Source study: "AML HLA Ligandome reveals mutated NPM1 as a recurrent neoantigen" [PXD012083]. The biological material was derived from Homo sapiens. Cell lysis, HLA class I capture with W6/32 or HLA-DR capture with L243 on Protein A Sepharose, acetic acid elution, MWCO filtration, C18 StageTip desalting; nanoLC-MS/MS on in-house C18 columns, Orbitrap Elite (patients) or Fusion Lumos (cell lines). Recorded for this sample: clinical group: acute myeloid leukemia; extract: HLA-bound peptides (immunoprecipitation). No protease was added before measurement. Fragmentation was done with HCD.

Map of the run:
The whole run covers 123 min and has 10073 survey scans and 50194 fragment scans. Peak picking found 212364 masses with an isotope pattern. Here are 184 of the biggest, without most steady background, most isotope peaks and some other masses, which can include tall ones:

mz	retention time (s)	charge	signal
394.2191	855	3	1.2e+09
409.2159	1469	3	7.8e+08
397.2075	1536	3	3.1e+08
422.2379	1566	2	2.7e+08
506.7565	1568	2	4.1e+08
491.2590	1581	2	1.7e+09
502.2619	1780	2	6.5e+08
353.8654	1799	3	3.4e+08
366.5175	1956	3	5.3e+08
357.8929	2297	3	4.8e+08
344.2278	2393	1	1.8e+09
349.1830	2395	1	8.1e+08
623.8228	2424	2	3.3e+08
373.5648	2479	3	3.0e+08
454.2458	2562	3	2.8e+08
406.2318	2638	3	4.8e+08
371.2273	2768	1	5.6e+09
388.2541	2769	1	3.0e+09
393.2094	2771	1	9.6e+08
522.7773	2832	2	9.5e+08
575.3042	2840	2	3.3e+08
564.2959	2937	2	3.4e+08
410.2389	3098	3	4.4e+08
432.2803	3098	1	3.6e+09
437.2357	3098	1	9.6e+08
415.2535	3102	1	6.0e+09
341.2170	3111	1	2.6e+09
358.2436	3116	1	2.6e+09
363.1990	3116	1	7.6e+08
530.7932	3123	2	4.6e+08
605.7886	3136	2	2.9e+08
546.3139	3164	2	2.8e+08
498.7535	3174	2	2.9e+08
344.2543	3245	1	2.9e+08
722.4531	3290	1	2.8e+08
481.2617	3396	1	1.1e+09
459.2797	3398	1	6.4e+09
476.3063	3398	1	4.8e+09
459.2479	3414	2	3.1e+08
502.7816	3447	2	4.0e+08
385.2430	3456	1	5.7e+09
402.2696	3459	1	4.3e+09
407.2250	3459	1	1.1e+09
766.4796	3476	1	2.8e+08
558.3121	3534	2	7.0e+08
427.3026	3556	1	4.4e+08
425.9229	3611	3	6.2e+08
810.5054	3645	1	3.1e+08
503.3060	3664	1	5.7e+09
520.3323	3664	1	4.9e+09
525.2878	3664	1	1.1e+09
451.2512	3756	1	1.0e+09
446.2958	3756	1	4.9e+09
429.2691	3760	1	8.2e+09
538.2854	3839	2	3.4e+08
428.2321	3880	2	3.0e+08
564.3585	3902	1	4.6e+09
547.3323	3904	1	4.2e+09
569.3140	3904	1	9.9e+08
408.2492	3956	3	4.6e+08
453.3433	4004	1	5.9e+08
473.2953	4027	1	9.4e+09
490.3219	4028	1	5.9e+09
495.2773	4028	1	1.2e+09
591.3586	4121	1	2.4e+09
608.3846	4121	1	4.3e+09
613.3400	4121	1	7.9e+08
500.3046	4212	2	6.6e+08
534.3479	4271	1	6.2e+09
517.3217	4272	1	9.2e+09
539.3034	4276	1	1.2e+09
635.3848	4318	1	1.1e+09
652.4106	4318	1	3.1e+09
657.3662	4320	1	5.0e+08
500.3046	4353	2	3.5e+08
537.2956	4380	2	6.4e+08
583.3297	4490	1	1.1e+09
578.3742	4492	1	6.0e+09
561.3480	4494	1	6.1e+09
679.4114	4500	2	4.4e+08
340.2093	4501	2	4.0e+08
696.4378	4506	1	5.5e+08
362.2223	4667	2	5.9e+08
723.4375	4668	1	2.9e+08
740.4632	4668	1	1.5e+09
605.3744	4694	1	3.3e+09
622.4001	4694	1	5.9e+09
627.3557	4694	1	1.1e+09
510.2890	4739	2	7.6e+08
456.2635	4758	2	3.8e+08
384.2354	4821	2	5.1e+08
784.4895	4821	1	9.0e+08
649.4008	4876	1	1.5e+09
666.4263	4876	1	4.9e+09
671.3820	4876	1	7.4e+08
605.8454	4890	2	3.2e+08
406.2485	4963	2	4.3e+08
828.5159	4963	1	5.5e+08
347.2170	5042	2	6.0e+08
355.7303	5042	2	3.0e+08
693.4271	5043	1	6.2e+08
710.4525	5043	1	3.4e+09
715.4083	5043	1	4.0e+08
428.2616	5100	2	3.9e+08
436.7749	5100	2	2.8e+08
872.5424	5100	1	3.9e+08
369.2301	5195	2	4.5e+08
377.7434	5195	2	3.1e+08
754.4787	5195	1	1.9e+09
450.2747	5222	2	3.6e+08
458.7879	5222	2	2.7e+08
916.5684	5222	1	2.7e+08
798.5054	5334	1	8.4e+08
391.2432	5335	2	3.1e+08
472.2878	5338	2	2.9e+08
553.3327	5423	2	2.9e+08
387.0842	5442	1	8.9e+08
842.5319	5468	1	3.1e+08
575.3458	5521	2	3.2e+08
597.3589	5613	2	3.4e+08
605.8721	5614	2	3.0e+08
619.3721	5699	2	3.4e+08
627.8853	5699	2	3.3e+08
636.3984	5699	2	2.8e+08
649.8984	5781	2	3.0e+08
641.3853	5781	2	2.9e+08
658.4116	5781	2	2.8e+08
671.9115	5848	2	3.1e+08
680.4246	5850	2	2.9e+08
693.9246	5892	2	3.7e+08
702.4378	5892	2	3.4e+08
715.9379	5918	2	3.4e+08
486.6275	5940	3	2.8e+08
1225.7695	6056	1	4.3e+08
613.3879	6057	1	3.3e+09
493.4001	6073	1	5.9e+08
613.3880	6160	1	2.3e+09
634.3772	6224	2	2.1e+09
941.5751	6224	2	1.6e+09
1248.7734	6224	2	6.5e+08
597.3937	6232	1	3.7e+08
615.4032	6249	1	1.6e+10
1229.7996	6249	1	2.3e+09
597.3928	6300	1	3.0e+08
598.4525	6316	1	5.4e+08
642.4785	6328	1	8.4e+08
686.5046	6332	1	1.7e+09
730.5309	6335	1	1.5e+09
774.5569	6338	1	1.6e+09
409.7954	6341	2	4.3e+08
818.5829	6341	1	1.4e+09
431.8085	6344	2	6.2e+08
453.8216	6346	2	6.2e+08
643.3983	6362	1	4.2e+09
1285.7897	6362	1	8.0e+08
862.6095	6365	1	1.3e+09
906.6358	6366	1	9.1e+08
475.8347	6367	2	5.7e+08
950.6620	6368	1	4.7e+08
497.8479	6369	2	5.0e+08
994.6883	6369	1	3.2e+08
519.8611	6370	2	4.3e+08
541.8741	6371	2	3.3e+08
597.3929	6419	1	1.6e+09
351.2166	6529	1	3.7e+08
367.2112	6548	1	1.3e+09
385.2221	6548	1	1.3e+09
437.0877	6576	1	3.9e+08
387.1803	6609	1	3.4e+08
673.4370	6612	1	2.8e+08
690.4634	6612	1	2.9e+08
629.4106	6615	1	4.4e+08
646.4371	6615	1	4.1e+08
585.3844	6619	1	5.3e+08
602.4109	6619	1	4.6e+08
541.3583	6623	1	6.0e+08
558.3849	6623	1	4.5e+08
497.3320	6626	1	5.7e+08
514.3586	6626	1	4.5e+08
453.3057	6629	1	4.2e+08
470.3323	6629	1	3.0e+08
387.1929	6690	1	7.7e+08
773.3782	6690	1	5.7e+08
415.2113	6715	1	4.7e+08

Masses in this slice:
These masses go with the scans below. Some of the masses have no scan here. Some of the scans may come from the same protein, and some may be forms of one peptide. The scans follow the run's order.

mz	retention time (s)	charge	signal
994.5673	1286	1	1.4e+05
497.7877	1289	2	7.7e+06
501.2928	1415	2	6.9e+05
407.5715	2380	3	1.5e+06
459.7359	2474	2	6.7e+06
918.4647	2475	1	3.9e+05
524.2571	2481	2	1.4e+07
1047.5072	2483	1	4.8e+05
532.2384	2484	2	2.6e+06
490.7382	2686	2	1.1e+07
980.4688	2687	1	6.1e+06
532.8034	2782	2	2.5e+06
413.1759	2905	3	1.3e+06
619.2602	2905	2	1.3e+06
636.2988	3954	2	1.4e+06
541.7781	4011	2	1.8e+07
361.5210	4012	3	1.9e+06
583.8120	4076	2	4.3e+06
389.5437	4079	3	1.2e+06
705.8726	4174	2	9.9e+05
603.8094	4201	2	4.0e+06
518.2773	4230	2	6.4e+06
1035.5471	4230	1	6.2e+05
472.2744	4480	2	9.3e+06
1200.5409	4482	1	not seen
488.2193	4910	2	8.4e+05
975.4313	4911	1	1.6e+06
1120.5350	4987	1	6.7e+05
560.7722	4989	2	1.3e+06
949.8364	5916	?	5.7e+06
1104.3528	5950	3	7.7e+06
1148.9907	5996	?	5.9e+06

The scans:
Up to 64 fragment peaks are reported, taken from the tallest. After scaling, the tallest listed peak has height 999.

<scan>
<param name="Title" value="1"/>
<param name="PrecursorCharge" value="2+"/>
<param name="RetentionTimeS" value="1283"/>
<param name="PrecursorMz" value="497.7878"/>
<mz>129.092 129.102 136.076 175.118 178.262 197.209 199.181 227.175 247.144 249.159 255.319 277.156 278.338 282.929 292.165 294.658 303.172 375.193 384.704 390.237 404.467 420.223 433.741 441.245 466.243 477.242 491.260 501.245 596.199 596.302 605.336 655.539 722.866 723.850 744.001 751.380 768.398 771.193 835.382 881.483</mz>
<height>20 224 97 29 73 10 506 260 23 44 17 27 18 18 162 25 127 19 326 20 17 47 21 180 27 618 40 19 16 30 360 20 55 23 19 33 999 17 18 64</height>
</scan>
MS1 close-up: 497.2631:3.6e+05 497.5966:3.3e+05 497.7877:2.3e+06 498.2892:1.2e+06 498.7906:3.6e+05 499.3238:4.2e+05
Putative IDs:
  IIYKGGTSR (0.99)
Protein: Gelsolin (GSN, P06396)
Fragment annotation: [(175.12, "y(1)+ +R"), (420.22, "y(4)+ +GTS"), (477.24, "y(5)+ +G"), (605.34, "y(6)+ +K"), (303.17, "y(6)++"), (768.40, "y(7)+ +Y"), (384.70, "y(7)++"), (881.48, "y(8)+ +I"), (441.25, "y(8)++"), (227.18, "b(2)+ +II"), (390.24, "b(3)+ +Y"), (294.66, "y(6)-NH3++"), (751.38, "y(7)-NH3+"), (199.18, "a(2)+"), (249.16, "int. IY-CO"), (277.16, "int. IY"), (292.17, "int. YK"), (136.08, "Y immonium")]

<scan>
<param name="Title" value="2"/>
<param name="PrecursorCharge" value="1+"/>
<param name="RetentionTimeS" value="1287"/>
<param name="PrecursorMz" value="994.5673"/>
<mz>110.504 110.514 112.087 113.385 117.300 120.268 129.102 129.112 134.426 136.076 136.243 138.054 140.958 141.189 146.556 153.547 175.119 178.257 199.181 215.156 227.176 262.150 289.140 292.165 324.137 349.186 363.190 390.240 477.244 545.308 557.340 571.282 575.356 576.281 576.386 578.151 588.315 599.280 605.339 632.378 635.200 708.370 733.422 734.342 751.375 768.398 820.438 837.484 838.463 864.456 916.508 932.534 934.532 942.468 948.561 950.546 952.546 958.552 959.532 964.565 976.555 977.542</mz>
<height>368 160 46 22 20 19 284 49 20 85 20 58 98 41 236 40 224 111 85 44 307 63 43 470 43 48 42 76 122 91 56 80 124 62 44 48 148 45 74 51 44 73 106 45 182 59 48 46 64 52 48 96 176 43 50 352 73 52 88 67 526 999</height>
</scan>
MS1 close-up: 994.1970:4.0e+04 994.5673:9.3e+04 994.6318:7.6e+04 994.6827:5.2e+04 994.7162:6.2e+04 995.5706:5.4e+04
The same neutral mass as scan 1, in a different charge state and at about the same time. Shared peaks include scan 1's b(2)+, b(3)+, y(1)+, y(5)+, y(6)+ and y(7)+.
Putative IDs:
  IIYKGGTSR (0.99)
Protein: Gelsolin (GSN, P06396)
Fragment annotation: [(175.12, "y(1)+ +R"), (262.15, "y(2)+ +S"), (477.24, "y(5)+ +GGT"), (605.34, "y(6)+ +K"), (768.40, "y(7)+ +Y"), (227.18, "b(2)+ +II"), (390.24, "b(3)+ +Y"), (575.36, "b(5)+ +KG"), (632.38, "b(6)+ +G"), (733.42, "b(7)+ +T"), (588.32, "y(6)-NH3+"), (751.38, "y(7)-NH3+"), (864.46, "y(8)-NH3+"), (557.34, "b(5)-H2O+"), (199.18, "a(2)+"), (976.56, "prec-H2O+"), (977.54, "prec-NH3+"), (292.17, "int. YK"), (349.19, "int. YKG"), (112.09, "R-NH3 immonium"), (129.11, "R immonium"), (136.08, "Y immonium")]

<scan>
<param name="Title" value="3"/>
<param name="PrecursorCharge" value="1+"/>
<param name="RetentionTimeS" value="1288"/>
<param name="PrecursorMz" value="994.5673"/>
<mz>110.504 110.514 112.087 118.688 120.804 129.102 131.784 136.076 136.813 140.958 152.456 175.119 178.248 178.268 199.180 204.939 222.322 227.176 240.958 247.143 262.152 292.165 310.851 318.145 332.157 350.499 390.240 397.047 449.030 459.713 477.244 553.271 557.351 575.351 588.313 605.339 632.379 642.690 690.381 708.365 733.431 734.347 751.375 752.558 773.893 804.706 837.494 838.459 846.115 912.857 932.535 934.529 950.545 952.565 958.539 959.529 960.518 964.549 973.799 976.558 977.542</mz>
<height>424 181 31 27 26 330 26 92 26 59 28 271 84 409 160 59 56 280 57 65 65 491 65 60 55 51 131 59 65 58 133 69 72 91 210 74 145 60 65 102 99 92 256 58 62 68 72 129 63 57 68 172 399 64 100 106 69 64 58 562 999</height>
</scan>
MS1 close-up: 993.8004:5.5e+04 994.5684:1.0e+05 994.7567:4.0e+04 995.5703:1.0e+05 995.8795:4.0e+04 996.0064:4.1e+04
Same precursor as scan 2 and at about the same time. Shared peaks include scan 2's b(3)+, b(5)+, b(6)+, b(7)+, y(1)+, y(2)+, y(5)+ and y(6)+.
Putative IDs:
  IIYKGGTSR (0.99)
Protein: Gelsolin (GSN, P06396)
Fragment annotation: [(175.12, "y(1)+ +R"), (262.15, "y(2)+ +S"), (477.24, "y(5)+ +GGT"), (605.34, "y(6)+ +K"), (227.18, "b(2)+ +II"), (390.24, "b(3)+ +Y"), (575.35, "b(5)+ +KG"), (632.38, "b(6)+ +G"), (733.43, "b(7)+ +T"), (588.31, "y(6)-NH3+"), (751.38, "y(7)-NH3+"), (557.35, "b(5)-H2O+"), (199.18, "a(2)+"), (976.56, "prec-H2O+"), (977.54, "prec-NH3+"), (292.17, "int. YK"), (112.09, "R-NH3 immonium"), (136.08, "Y immonium")]

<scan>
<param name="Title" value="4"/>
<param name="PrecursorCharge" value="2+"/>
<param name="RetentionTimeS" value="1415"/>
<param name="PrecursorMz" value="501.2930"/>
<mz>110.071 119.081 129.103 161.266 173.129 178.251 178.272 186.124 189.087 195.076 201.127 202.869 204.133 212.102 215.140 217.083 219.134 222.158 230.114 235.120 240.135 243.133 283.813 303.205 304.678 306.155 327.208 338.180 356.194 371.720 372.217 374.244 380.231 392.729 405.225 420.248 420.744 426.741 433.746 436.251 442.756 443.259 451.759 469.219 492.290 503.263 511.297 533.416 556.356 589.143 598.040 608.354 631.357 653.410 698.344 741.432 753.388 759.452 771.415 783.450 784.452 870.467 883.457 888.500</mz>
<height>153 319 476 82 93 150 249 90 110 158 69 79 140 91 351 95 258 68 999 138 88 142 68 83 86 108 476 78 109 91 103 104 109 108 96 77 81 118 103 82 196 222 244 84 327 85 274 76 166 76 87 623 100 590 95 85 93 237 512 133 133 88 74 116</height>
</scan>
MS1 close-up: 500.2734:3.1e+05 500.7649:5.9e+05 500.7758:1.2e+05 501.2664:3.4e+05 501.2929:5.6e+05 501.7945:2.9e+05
Putative IDs:
  LEKKFHTV (0.99)
Protein: Heterogeneous nuclear ribonucleoprotein A/B (HNRNPAB, Q99729)
Fragment annotation: [(219.13, "y(2)+ +TV"), (356.19, "y(3)+ +H"), (503.26, "y(4)+ +F"), (631.36, "y(5)+ +K"), (759.45, "y(6)+ +K"), (380.23, "y(6)++"), (888.50, "y(7)+ +E"), (243.13, "b(2)+ +LE"), (783.45, "b(6)+"), (442.76, "b(7)++ +T"), (201.13, "y(2)-H2O+"), (338.18, "y(3)-H2O+"), (741.43, "y(6)-H2O+"), (371.72, "y(6)-NH3++"), (433.75, "b(7)-H2O++"), (215.14, "a(2)+"), (492.29, "prec-H2O++"), (110.07, "H immonium"), (784.45, "b(6)+ isotope")]

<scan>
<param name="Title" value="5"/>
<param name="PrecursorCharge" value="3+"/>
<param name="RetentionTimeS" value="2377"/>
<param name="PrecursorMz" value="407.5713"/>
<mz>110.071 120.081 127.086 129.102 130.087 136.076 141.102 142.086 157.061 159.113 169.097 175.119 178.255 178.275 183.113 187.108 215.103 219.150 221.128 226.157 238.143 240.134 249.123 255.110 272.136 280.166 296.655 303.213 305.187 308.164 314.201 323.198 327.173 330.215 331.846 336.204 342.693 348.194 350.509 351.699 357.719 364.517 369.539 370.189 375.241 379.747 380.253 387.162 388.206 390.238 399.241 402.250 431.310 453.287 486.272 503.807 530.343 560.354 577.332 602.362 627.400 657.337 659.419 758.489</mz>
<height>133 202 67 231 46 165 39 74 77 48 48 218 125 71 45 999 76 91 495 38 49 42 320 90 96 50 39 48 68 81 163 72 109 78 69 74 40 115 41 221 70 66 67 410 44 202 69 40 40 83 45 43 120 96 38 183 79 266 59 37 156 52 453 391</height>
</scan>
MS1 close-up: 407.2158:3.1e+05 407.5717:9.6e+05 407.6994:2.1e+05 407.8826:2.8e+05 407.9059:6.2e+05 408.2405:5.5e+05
Putative IDs:
  DVTFVVEKKR (0.99)
Protein: BTB/POZ domain-containing protein 9 (BTBD9, Q96Q07)
Fragment annotation: [(175.12, "y(1)+ +R"), (303.21, "y(2)+ +K"), (431.31, "y(3)+ +K"), (560.35, "y(4)+ +E"), (659.42, "y(5)+ +V"), (330.22, "y(5)++"), (758.49, "y(6)+ +V"), (379.75, "y(6)++"), (453.29, "y(7)++ +F"), (503.81, "y(8)++ +T"), (336.20, "y(8)+++"), (215.10, "b(2)+ +DV"), (187.11, "a(2)+"), (221.13, "int. TF-CO"), (249.12, "int. TF"), (348.19, "int. VTF"), (120.08, "F immonium")]

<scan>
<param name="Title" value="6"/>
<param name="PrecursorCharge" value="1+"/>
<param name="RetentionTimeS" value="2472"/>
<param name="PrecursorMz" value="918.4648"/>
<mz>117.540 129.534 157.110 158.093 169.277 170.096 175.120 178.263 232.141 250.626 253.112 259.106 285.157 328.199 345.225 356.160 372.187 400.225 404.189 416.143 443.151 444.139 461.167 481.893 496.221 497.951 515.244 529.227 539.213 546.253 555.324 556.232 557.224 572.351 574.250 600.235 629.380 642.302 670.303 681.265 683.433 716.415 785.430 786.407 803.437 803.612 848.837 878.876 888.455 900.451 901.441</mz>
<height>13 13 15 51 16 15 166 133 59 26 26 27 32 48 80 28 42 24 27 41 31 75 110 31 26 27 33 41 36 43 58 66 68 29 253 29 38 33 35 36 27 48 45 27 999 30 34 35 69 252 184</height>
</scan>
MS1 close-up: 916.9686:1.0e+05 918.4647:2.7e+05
Putative IDs:
  DSSGNLLGR (0.99)
Protein: Cellular tumor antigen p53 (TP53, P04637)
Fragment annotation: [(175.12, "y(1)+ +R"), (232.14, "y(2)+ +G"), (345.23, "y(3)+ +L"), (572.35, "y(5)+ +NL"), (629.38, "y(6)+ +G"), (716.42, "y(7)+ +S"), (803.44, "y(8)+ +S"), (461.17, "b(5)+"), (574.25, "b(6)+ +L"), (157.11, "y(1)-H2O+"), (555.32, "y(5)-NH3+"), (785.43, "y(8)-H2O+"), (786.41, "y(8)-NH3+"), (443.15, "b(5)-H2O+"), (444.14, "b(5)-NH3+"), (556.23, "b(6)-H2O+"), (557.22, "b(6)-NH3+"), (670.30, "b(7)-NH3+"), (546.25, "a(6)+"), (900.45, "prec-H2O+"), (901.44, "prec-NH3+"), (259.11, "int. SGN"), (285.16, "int. GNL"), (372.19, "int. SGNL")]

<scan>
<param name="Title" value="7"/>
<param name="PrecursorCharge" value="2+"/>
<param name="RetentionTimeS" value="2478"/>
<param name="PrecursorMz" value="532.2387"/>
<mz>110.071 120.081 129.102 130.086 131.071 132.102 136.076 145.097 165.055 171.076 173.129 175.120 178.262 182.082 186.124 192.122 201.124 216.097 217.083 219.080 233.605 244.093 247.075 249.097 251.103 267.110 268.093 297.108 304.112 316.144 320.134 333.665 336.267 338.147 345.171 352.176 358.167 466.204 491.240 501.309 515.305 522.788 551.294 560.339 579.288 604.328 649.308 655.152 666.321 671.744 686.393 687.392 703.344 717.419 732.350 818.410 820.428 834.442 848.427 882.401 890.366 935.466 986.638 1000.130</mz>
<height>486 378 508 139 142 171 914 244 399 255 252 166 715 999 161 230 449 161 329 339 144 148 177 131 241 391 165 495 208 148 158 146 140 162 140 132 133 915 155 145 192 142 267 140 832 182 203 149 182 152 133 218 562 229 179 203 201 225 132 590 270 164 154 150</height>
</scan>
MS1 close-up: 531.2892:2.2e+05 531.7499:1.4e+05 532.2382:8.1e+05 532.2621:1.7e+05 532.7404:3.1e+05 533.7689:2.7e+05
Putative IDs:
  HEAQLSTDY (0.99)
Protein: Tetratricopeptide repeat protein 28 (TTC28, Q96AY4)
Fragment annotation: [(182.08, "y(1)+ +Y"), (297.11, "y(2)+ +D"), (267.11, "b(2)+ +HE"), (338.15, "b(3)+ +A"), (466.20, "b(4)+ +Q"), (233.61, "b(4)++"), (579.29, "b(5)+ +L"), (666.32, "b(6)+ +S"), (333.67, "b(6)++"), (882.40, "b(8)+ +TD"), (249.10, "b(2)-H2O+"), (320.13, "b(3)-H2O+"), (551.29, "a(5)+"), (304.11, "int. STD"), (110.07, "H immonium"), (136.08, "Y immonium")]

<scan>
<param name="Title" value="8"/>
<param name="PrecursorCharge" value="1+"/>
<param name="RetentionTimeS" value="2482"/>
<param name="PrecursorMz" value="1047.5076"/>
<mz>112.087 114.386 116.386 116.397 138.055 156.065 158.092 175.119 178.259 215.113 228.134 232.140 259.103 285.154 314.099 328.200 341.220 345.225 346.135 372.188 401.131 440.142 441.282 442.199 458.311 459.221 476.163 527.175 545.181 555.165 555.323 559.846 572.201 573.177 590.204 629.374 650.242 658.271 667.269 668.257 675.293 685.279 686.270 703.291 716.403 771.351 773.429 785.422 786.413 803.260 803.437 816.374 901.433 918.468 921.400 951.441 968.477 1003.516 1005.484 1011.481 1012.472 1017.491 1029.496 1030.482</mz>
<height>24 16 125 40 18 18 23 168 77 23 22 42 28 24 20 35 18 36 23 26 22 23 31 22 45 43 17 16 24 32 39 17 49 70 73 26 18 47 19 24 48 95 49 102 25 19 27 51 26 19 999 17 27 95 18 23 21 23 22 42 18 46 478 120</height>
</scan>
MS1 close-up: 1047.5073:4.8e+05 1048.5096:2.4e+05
Compared with scan 6, the neutral mass is about 129.04 Da heavier. The peaks in common include scan 6's y(1)+, y(2)+, y(3)+, y(6)+, y(7)+ and y(8)+. Moved by the same mass: scan 6's b(5)+ to 590.20 (b(6)+ here), b(6)+ to 703.29 (b(7)+ here).
Putative IDs:
  EDSSGNLLGR (0.99)
Protein: Cellular tumor antigen p53 (TP53, P04637)
Fragment annotation: [(175.12, "y(1)+ +R"), (232.14, "y(2)+ +G"), (345.23, "y(3)+ +L"), (458.31, "y(4)+ +L"), (629.37, "y(6)+ +GN"), (716.40, "y(7)+ +S"), (803.44, "y(8)+ +S"), (918.47, "y(9)+ +D"), (476.16, "b(5)+"), (590.20, "b(6)+ +N"), (703.29, "b(7)+ +L"), (816.37, "b(8)+ +L"), (555.32, "y(5)-NH3+"), (785.42, "y(8)-H2O+"), (786.41, "y(8)-NH3+"), (901.43, "y(9)-NH3+"), (572.20, "b(6)-H2O+"), (573.18, "b(6)-NH3+"), (685.28, "b(7)-H2O+"), (686.27, "b(7)-NH3+"), (675.29, "a(7)+"), (1029.50, "prec-H2O+"), (1030.48, "prec-NH3+"), (228.13, "int. NL"), (259.10, "int. SGN"), (285.15, "int. GNL"), (341.22, "int. NLL"), (346.14, "int. SSGN"), (372.19, "int. SGNL"), (112.09, "R-NH3 immonium")]

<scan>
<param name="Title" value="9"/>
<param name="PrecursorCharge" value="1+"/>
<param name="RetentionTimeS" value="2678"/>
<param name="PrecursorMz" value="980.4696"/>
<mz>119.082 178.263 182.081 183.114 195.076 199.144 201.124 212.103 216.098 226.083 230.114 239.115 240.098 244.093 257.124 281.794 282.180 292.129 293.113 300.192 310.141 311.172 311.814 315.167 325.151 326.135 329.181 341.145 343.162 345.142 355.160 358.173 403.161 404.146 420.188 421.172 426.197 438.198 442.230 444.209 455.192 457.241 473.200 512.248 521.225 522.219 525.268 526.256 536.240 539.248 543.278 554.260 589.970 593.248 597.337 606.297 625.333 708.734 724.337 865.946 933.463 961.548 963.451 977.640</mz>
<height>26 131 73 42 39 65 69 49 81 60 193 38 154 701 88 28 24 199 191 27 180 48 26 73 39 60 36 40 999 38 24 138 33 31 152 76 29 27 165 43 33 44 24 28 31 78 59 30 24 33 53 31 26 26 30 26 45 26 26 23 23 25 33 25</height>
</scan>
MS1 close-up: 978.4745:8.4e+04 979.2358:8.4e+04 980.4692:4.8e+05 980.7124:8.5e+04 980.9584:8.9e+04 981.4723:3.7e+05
Putative IDs:
  NEVVTQQY (0.99)
Protein: Nardilysin (NRDC, O43847)
Fragment annotation: [(182.08, "y(1)+ +Y"), (310.14, "y(2)+ +Q"), (438.20, "y(3)+ +Q"), (539.25, "y(4)+ +T"), (244.09, "b(2)+ +NE"), (343.16, "b(3)+ +V"), (442.23, "b(4)+ +V"), (543.28, "b(5)+ +T"), (292.13, "y(2)-H2O+"), (420.19, "y(3)-H2O+"), (522.22, "y(4)-NH3+"), (525.27, "b(5)-H2O+"), (526.26, "b(5)-NH3+"), (216.10, "a(2)+"), (315.17, "a(3)+"), (963.45, "prec-NH3+"), (183.11, "int. VT-H2O"), (199.14, "int. VV"), (201.12, "int. VT"), (212.10, "int. TQ-H2O"), (230.11, "int. TQ"), (257.12, "int. QQ"), (282.18, "int. VVT-H2O"), (300.19, "int. VVT"), (311.17, "int. VTQ-H2O"), (329.18, "int. VTQ"), (358.17, "int. TQQ"), (457.24, "int. VTQQ")]

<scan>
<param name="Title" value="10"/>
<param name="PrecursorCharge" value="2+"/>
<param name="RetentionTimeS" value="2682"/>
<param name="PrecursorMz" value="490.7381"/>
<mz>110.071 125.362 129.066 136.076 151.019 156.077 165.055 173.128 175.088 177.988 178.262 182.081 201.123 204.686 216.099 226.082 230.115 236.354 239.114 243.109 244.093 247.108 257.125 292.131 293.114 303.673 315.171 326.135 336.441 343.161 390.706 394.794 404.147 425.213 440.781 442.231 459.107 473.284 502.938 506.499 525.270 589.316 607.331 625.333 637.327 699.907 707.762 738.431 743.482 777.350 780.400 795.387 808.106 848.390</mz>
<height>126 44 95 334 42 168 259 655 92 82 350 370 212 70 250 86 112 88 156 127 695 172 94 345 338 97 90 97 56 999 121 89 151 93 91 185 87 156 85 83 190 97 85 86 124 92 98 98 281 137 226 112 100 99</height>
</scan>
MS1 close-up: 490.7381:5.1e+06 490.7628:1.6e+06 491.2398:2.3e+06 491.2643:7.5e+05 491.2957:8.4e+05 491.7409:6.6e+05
The same neutral mass as scan 9, at another charge and at about the same time. Recurring here: scan 9's b(2)+, b(3)+, b(4)+ and y(1)+.
Putative IDs:
  NEVVTQQY (0.90)
Protein: Nardilysin (NRDC, O43847)
Fragment annotation: [(182.08, "y(1)+ +Y"), (244.09, "b(2)+ +NE"), (343.16, "b(3)+ +V"), (442.23, "b(4)+ +V"), (292.13, "y(2)-H2O+"), (293.11, "y(2)-NH3+"), (226.08, "b(2)-H2O+"), (326.14, "b(3)-NH3+"), (525.27, "b(5)-H2O+"), (216.10, "a(2)+"), (315.17, "a(3)+"), (136.08, "Y immonium")]

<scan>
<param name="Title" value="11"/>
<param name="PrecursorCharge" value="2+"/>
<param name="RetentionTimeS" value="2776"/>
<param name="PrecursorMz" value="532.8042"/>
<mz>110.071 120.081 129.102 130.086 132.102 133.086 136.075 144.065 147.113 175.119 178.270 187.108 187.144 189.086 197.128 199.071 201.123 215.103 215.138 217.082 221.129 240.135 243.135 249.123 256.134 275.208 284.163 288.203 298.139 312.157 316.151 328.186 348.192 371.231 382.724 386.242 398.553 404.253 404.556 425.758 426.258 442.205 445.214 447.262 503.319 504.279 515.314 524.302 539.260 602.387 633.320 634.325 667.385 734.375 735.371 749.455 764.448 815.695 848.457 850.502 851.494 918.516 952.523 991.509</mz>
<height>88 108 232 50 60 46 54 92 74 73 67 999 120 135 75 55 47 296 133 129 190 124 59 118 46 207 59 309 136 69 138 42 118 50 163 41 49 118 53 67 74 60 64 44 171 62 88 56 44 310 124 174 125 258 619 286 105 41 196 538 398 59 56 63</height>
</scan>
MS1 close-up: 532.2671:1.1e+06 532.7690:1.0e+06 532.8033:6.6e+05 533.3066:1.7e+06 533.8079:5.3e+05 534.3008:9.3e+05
Compared with scan 5, this peptide measures about 156.10 Da lighter. Recurring here: scan 5's b(2)+. Shifted by that mass: scan 5's y(2)+ to 147.11 (y(1)+ here), y(3)+ to 275.21 (y(2)+ here), y(4)+ to 404.25 (y(3)+ here), y(5)+ to 503.32 (y(4)+ here), y(6)+ to 602.39 (y(5)+ here).
Putative IDs:
  DVTFVVEKK (0.99)
Protein: BTB/POZ domain-containing protein 9 (BTBD9, Q96Q07)
Fragment annotation: [(147.11, "y(1)+ +K"), (275.21, "y(2)+ +K"), (404.25, "y(3)+ +E"), (503.32, "y(4)+ +V"), (602.39, "y(5)+ +V"), (749.46, "y(6)+ +F"), (850.50, "y(7)+ +T"), (425.76, "y(7)++"), (215.10, "b(2)+ +DV"), (316.15, "b(3)+ +T"), (129.10, "y(1)-H2O+"), (130.09, "y(1)-NH3+"), (386.24, "y(3)-H2O+"), (298.14, "b(3)-H2O+"), (187.11, "a(2)+"), (328.19, "int. VVE"), (348.19, "int. VTF"), (447.26, "int. VTFV"), (120.08, "F immonium")]

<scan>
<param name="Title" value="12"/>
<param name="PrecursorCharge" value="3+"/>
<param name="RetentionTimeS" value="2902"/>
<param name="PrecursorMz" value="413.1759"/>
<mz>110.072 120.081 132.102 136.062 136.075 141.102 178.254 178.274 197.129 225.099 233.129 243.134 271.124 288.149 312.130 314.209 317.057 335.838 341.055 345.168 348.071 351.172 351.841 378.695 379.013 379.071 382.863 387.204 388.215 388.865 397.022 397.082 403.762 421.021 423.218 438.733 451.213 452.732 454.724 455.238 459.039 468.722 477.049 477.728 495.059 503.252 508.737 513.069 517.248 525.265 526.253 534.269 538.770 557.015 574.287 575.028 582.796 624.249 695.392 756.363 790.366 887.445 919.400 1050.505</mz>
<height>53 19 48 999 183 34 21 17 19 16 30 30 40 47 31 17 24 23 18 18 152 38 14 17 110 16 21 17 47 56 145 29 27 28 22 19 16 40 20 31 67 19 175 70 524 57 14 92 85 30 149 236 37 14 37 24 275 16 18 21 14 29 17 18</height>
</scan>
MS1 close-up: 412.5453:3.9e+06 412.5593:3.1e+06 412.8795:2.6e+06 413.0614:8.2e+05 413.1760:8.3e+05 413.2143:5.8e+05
Putative IDs:
  MRYYSSHYM (0.90)
Protein: Nardilysin (NRDC, O43847)
Fragment annotation: [(624.25, "y(5)+"), (288.15, "b(2)+ +MR"), (451.21, "b(3)+ +Y"), (271.12, "b(2)-NH3+"), (136.06, "b(2)-NH3++"), (423.22, "a(3)+"), (312.13, "int. SSH"), (110.07, "H immonium"), (136.08, "Y immonium")]

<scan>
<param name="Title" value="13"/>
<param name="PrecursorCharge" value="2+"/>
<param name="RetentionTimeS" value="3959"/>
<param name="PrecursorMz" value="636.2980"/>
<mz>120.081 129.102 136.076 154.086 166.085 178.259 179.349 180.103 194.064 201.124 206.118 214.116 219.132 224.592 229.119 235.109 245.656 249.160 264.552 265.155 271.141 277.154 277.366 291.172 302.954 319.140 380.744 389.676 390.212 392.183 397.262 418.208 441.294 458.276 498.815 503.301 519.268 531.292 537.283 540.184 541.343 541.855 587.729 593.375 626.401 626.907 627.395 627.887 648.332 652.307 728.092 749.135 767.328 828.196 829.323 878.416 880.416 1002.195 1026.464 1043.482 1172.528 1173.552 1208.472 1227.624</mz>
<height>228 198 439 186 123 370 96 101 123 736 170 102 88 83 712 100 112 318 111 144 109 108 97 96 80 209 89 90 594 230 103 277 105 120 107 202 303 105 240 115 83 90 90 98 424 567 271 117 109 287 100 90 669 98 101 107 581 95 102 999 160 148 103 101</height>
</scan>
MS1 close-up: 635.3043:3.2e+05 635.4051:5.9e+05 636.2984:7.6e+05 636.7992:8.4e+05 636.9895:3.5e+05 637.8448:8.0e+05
Putative IDs:
  VEYLDDRNTF (0.99)
Protein: Cellular tumor antigen p53 (TP53, P04637)
Fragment annotation: [(166.09, "y(1)+ +F"), (537.28, "y(4)+ +RNT"), (652.31, "y(5)+ +D"), (767.33, "y(6)+ +D"), (880.42, "y(7)+ +L"), (1043.48, "y(8)+ +Y"), (1172.53, "y(9)+ +E"), (229.12, "b(2)+ +VE"), (392.18, "b(3)+ +Y"), (519.27, "y(4)-H2O+"), (1026.46, "y(8)-NH3+"), (201.12, "a(2)+"), (249.16, "int. YL-CO"), (277.15, "int. YL"), (120.08, "F immonium"), (136.08, "Y immonium")]

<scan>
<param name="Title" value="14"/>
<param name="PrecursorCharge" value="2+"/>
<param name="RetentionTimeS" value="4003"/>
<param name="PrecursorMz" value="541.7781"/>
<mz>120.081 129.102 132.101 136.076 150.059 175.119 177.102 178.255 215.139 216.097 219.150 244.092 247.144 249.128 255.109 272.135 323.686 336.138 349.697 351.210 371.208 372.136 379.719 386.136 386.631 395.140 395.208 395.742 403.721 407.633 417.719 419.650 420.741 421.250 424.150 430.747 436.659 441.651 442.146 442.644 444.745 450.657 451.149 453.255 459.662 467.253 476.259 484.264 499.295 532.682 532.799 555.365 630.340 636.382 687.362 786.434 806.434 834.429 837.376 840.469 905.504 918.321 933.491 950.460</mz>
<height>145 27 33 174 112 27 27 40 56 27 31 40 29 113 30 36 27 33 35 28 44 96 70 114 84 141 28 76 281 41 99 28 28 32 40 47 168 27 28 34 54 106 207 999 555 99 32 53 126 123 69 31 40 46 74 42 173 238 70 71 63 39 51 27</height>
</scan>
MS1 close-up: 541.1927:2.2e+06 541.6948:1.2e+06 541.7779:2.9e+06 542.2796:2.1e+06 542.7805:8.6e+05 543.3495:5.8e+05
Putative IDs:
  DRVKMGFVM (0.99)
Protein: Reactive oxygen species modulator 1 (ROMO1, P60602)
Fragment annotation: [(150.06, "y(1)+ +M"), (249.13, "y(2)+ +V"), (484.26, "y(8)++"), (272.14, "b(2)+ +DR"), (371.21, "b(3)+ +V"), (499.30, "b(4)+ +K"), (630.34, "b(5)+ +M"), (687.36, "b(6)+ +G"), (834.43, "b(7)+ +F"), (417.72, "b(7)++"), (933.49, "b(8)+ +V"), (467.25, "b(8)++"), (255.11, "b(2)-NH3+"), (806.43, "a(7)+"), (905.50, "a(8)+"), (336.14, "int. MGF"), (120.08, "F immonium")]

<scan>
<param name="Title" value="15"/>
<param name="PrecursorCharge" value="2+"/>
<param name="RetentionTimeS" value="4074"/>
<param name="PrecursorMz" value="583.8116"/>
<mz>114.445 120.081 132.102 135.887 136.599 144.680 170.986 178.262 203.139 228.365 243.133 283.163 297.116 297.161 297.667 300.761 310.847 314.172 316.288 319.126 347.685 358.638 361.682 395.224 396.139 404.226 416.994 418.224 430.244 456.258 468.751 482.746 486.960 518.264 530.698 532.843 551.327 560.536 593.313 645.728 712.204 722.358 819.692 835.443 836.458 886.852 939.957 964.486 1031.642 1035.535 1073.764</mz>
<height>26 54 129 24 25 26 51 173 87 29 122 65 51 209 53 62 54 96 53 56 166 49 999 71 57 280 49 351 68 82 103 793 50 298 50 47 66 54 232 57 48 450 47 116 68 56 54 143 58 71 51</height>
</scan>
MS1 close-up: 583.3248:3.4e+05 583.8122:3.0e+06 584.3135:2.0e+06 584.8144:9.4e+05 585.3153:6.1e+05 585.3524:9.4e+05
Putative IDs:
  DRLAHEIEAL (0.99)
Protein: Nardilysin (NRDC, O43847)
Fragment annotation: [(132.10, "y(1)+ +L"), (203.14, "y(2)+ +A"), (456.26, "b(4)+"), (593.31, "b(5)+ +H"), (297.16, "b(5)++"), (722.36, "b(6)+ +E"), (361.68, "b(6)++"), (835.44, "b(7)+ +I"), (418.22, "b(7)++"), (964.49, "b(8)+ +E"), (482.75, "b(8)++"), (518.26, "b(9)++ +A"), (314.17, "y(3)-H2O+"), (243.13, "int. EI")]

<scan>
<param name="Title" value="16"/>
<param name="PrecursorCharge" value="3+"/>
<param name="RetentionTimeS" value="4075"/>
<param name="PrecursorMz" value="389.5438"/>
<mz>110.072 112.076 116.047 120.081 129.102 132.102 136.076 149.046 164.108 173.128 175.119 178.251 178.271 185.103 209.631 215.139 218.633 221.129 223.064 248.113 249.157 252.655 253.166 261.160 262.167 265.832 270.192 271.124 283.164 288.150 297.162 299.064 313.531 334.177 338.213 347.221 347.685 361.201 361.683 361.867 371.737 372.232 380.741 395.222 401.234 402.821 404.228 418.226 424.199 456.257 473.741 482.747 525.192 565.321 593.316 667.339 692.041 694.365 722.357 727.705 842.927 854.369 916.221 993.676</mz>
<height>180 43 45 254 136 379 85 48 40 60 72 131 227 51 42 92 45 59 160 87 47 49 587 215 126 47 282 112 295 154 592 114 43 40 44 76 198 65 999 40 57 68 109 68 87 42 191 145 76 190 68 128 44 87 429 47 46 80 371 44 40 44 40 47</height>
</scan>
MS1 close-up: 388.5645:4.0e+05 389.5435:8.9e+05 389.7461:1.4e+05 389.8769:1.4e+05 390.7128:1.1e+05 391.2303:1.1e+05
The same neutral mass as scan 15, in a different charge state and at about the same time. The peaks in common include scan 15's b(4)+, b(5)+, b(5)++, b(6)+, b(6)++, b(7)++, b(8)++ and y(1)+.
Putative IDs:
  DRLAHEIEAL (0.99)
Protein: Nardilysin (NRDC, O43847)
Fragment annotation: [(132.10, "y(1)+ +L"), (456.26, "b(4)+"), (593.32, "b(5)+ +H"), (297.16, "b(5)++"), (722.36, "b(6)+ +E"), (361.68, "b(6)++"), (418.23, "b(7)++ +I"), (482.75, "b(8)++ +E"), (473.74, "b(8)-H2O++"), (565.32, "a(5)+"), (694.37, "a(6)+"), (110.07, "H immonium")]

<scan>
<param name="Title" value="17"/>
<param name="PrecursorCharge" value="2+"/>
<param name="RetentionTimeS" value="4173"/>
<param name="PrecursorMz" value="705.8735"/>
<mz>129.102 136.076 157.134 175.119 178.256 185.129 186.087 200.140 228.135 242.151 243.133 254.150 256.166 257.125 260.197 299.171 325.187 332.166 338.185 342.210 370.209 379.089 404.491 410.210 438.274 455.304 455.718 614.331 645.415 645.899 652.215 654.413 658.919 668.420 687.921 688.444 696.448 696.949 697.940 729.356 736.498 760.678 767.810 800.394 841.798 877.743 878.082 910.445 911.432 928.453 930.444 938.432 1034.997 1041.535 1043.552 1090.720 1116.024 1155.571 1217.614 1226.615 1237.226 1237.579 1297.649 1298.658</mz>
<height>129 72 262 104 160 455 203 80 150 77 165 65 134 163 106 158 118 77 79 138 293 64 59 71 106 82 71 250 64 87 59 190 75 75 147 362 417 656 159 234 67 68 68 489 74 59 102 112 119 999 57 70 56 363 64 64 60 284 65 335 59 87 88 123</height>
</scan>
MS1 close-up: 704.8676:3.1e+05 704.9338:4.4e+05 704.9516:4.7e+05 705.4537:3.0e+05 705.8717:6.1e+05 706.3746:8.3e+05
Putative IDs:
  IAANIQADYLYR (0.99)
Protein: NADH dehydrogenase [ubiquinone] iron-sulfur protein 8, mitochondrial (NDUFS8, O00217)
Fragment annotation: [(175.12, "y(1)+ +R"), (338.19, "y(2)+ +Y"), (614.33, "y(4)+ +YL"), (729.36, "y(5)+ +D"), (800.39, "y(6)+ +A"), (928.45, "y(7)+ +Q"), (1041.54, "y(8)+ +I"), (1155.57, "y(9)+ +N"), (1226.62, "y(10)+ +A"), (1297.65, "y(11)+ +A"), (185.13, "b(2)+ +IA"), (256.17, "b(3)+ +A"), (370.21, "b(4)+ +N"), (910.45, "y(7)-H2O+"), (911.43, "y(7)-NH3+"), (157.13, "a(2)+"), (186.09, "int. AN"), (200.14, "int. NI-CO"), (228.14, "int. NI"), (242.15, "int. IQ"), (257.13, "int. AAN"), (299.17, "int. ANI"), (136.08, "Y immonium"), (1298.66, "y(11)+ isotope")]

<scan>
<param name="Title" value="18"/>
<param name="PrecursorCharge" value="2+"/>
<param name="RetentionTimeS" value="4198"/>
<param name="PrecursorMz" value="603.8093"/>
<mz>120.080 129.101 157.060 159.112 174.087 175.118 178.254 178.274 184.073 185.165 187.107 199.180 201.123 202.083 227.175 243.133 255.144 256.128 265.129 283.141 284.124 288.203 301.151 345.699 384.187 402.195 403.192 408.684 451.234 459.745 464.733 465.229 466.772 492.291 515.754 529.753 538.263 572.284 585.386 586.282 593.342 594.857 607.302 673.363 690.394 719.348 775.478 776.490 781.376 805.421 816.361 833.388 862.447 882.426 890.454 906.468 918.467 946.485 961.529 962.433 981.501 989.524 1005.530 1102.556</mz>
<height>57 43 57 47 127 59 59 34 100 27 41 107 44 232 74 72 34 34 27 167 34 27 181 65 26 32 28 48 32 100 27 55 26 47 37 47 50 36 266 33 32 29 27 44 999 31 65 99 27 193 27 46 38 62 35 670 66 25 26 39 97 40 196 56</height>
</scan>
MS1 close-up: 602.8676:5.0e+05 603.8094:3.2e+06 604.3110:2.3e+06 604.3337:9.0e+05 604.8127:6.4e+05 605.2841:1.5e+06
Putative IDs:
  NSVTDPTGFLR (0.99)
Protein: Tetratricopeptide repeat protein 28 (TTC28, Q96AY4)
Fragment annotation: [(175.12, "y(1)+ +R"), (288.20, "y(2)+ +L"), (492.29, "y(4)+ +GF"), (593.34, "y(5)+ +T"), (690.39, "y(6)+ +P"), (345.70, "y(6)++"), (805.42, "y(7)+ +D"), (906.47, "y(8)+ +T"), (1005.53, "y(9)+ +V"), (202.08, "b(2)+ +NS"), (301.15, "b(3)+ +V"), (402.20, "b(4)+ +T"), (673.36, "y(6)-NH3+"), (184.07, "b(2)-H2O+"), (283.14, "b(3)-H2O+"), (284.12, "b(3)-NH3+"), (384.19, "b(4)-H2O+"), (174.09, "a(2)+"), (159.11, "int. SV-CO"), (187.11, "int. SV"), (201.12, "int. VT"), (256.13, "int. PTG"), (120.08, "F immonium")]

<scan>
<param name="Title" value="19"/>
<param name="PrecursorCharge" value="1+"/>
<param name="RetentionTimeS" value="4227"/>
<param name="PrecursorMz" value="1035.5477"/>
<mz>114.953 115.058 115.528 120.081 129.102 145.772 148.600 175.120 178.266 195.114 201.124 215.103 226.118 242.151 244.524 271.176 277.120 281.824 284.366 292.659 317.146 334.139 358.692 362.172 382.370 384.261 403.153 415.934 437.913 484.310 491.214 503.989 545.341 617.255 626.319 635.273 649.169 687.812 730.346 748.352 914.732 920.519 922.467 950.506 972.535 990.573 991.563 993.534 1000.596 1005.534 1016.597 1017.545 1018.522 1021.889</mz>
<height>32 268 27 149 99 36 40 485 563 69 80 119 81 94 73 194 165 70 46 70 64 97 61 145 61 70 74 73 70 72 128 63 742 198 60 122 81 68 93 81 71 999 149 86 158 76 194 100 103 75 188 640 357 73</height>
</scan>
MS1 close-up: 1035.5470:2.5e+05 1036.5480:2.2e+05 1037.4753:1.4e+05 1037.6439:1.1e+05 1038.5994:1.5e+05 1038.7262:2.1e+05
Putative IDs:
  DVFEGSIIR (0.99)
Protein: Exosome RNA helicase MTR4 (MTREX, P42285)
Fragment annotation: [(175.12, "y(1)+ +R"), (545.34, "y(5)+"), (920.52, "y(8)+ +VFE"), (215.10, "b(2)+ +DV"), (362.17, "b(3)+ +F"), (491.21, "b(4)+ +E"), (635.27, "b(6)+ +GS"), (748.35, "b(7)+ +I"), (617.26, "b(6)-H2O+"), (730.35, "b(7)-H2O+"), (1017.55, "prec-H2O+"), (1018.52, "prec-NH3+"), (201.12, "int. SI"), (277.12, "int. FE"), (334.14, "int. FEG"), (120.08, "F immonium")]

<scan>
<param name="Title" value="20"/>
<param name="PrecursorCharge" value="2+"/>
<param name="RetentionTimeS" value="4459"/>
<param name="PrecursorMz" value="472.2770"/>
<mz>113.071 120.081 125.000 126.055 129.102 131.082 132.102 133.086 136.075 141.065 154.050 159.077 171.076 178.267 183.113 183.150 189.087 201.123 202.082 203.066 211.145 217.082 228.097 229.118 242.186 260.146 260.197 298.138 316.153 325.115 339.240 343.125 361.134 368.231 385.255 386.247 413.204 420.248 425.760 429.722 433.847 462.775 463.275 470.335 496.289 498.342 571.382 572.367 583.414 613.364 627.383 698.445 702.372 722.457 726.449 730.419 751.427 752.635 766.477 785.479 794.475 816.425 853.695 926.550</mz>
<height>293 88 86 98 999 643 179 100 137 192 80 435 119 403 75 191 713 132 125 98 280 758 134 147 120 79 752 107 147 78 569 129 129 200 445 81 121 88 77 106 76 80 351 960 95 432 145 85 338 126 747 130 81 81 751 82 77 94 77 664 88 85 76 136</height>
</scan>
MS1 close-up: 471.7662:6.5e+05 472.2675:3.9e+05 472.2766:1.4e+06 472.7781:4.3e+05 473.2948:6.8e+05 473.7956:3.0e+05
Putative IDs:
  GTSDLPLKL (0.99)
Protein: cAMP-dependent protein kinase inhibitor beta (PKIB, Q9C010)
Fragment annotation: [(132.10, "y(1)+ +L"), (260.20, "y(2)+ +K"), (470.34, "y(4)+ +PL"), (583.41, "y(5)+ +L"), (698.45, "y(6)+ +D"), (785.48, "y(7)+ +S"), (159.08, "b(2)+ +GT"), (361.13, "b(4)+ +SD"), (242.19, "y(2)-H2O+"), (141.07, "b(2)-H2O+"), (228.10, "b(3)-H2O+"), (343.13, "b(4)-H2O+"), (131.08, "a(2)+"), (463.28, "prec-H2O++"), (298.14, "int. SDL-H2O"), (316.15, "int. SDL"), (339.24, "int. PLK"), (413.20, "int. SDLP")]

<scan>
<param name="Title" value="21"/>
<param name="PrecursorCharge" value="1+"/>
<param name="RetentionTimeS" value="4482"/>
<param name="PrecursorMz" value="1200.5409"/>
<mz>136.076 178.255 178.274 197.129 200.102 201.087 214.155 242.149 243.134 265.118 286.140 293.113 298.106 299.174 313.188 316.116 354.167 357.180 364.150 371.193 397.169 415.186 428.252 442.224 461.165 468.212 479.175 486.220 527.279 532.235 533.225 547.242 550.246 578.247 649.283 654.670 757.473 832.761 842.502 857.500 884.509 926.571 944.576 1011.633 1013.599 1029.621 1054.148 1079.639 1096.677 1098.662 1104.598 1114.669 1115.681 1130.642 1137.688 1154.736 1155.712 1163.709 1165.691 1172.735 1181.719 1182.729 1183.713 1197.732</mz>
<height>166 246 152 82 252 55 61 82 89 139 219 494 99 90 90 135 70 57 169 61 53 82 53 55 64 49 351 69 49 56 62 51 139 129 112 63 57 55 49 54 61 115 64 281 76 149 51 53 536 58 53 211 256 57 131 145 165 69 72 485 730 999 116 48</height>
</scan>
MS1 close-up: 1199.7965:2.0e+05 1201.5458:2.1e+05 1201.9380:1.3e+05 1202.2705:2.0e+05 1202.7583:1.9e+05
Putative IDs:
  YEADVAQLEY (0.99)
Protein: Nardilysin (NRDC, O43847)
Fragment annotation: [(293.11, "b(2)+ +YE"), (364.15, "b(3)+ +A"), (479.18, "b(4)+ +D"), (578.25, "b(5)+ +V"), (649.28, "b(6)+ +A"), (265.12, "a(2)+"), (550.25, "a(5)+"), (136.08, "Y immonium")]

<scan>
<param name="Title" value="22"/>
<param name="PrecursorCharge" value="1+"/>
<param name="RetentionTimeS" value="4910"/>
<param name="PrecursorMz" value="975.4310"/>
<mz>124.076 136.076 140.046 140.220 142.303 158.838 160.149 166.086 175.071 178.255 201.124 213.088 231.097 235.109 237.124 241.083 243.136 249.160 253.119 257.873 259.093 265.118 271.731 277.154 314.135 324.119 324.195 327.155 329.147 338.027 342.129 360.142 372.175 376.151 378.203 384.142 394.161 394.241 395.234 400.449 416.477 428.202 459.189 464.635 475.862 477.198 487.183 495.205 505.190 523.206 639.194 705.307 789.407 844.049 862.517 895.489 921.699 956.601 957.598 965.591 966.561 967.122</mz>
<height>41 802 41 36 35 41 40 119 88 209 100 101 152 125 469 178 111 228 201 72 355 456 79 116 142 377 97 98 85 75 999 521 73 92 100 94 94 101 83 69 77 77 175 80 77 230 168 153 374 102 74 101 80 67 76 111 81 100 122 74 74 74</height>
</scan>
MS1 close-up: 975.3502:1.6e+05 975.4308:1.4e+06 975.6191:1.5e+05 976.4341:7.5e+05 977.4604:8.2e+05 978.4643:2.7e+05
Putative IDs:
  EETYLSSF (0.90)
Protein: Exosome RNA helicase MTR4 (MTREX, P42285)
Fragment annotation: [(166.09, "y(1)+ +F"), (253.12, "y(2)+ +S"), (259.09, "b(2)+ +EE"), (360.14, "b(3)+ +T"), (523.21, "b(4)+ +Y"), (235.11, "y(2)-H2O+"), (505.19, "b(4)-H2O+"), (705.31, "b(6)-H2O+"), (231.10, "a(2)+"), (376.15, "int. ETY-H2O"), (378.20, "int. TYL"), (394.16, "int. ETY"), (136.08, "Y immonium")]

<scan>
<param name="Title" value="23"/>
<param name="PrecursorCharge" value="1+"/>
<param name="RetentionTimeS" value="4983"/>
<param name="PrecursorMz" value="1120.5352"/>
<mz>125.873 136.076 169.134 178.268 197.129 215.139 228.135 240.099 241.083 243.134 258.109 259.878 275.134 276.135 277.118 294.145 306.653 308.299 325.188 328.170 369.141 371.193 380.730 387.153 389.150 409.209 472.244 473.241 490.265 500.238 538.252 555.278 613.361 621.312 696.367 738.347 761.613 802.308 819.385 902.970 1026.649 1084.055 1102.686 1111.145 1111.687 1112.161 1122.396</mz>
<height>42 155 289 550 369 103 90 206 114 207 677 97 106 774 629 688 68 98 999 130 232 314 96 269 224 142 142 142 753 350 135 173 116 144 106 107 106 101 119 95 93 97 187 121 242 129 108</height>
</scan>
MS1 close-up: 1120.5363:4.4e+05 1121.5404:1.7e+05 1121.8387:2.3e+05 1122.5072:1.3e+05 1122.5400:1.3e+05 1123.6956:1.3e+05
Putative IDs:
  LEQEMPVQF (0.99)
Protein: Nardilysin (NRDC, O43847)
Fragment annotation: [(294.15, "y(2)+ +QF"), (490.27, "y(4)+ +PV"), (621.31, "y(5)+ +M"), (243.13, "b(2)+ +LE"), (371.19, "b(3)+ +Q"), (500.24, "b(4)+ +E"), (276.14, "y(2)-H2O+"), (473.24, "y(4)-NH3+"), (215.14, "a(2)+"), (472.24, "a(4)+"), (325.19, "int. PVQ"), (328.17, "int. MPV"), (369.14, "int. EQE-H2O"), (387.15, "int. EQE"), (389.15, "int. QEM")]

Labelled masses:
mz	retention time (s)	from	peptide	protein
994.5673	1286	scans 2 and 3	IIYKGGTSR	GSN
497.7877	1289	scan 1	IIYKGGTSR	GSN
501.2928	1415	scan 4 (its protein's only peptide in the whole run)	LEKKFHTV	HNRNPAB (rests on one peptide)
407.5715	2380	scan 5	DVTFVVEKKR	BTBD9
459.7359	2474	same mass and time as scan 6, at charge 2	DSSGNLLGR	TP53
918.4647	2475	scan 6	DSSGNLLGR	TP53
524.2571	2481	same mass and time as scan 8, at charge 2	EDSSGNLLGR	TP53
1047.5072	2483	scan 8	EDSSGNLLGR	TP53
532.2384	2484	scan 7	HEAQLSTDY	TTC28
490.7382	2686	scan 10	NEVVTQQY	NRDC
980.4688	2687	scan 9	NEVVTQQY	NRDC
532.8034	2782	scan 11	DVTFVVEKK	BTBD9
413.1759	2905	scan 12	MRYYSSHYM	NRDC
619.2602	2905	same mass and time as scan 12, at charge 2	MRYYSSHYM	NRDC
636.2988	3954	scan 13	VEYLDDRNTF	TP53
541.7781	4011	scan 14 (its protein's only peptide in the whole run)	DRVKMGFVM	ROMO1 (rests on one peptide)
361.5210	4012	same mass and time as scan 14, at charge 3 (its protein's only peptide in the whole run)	DRVKMGFVM	ROMO1 (rests on one peptide)
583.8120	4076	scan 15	DRLAHEIEAL	NRDC
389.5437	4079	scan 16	DRLAHEIEAL	NRDC
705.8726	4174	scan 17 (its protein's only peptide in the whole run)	IAANIQADYLYR	NDUFS8 (rests on one peptide)
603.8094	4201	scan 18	NSVTDPTGFLR	TTC28
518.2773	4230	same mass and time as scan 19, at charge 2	DVFEGSIIR	MTREX
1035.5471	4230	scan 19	DVFEGSIIR	MTREX
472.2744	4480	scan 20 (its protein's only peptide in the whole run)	GTSDLPLKL	PKIB (rests on one peptide)
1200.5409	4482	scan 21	YEADVAQLEY	NRDC
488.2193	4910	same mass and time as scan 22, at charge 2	EETYLSSF	MTREX
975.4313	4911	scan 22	EETYLSSF	MTREX
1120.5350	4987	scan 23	LEQEMPVQF	NRDC
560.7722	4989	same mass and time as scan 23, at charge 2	LEQEMPVQF	NRDC
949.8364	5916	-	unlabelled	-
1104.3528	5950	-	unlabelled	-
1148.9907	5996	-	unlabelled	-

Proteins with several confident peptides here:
- Scans 5 and 11: 2 peptides of BTB/POZ domain-containing protein 9 (BTBD9, Q96Q07). These scans cover residues 37-46 of its 612 residues.
- Scans 6, 8 and 13: 3 peptides of Cellular tumor antigen p53 (TP53, P04637). These scans cover residues 203-212 and 258-267 of its 393 residues.
- Scans 7 and 18: 2 peptides of Tetratricopeptide repeat protein 28 (TTC28, Q96AY4). These scans cover residues 1152-1160 and 1338-1348 of its 2481 residues.
- Scans 9, 10, 12, 15, 16, 21 and 23: 5 peptides of Nardilysin (NRDC, O43847). These scans cover residues 371-379, 741-750, 886-894, 1041-1048 and 1051-1060 of its 1151 residues.
- Scans 19 and 22: 2 peptides of Exosome RNA helicase MTR4 (MTREX, P42285). These scans cover residues 955-962 and 987-995 of its 1042 residues.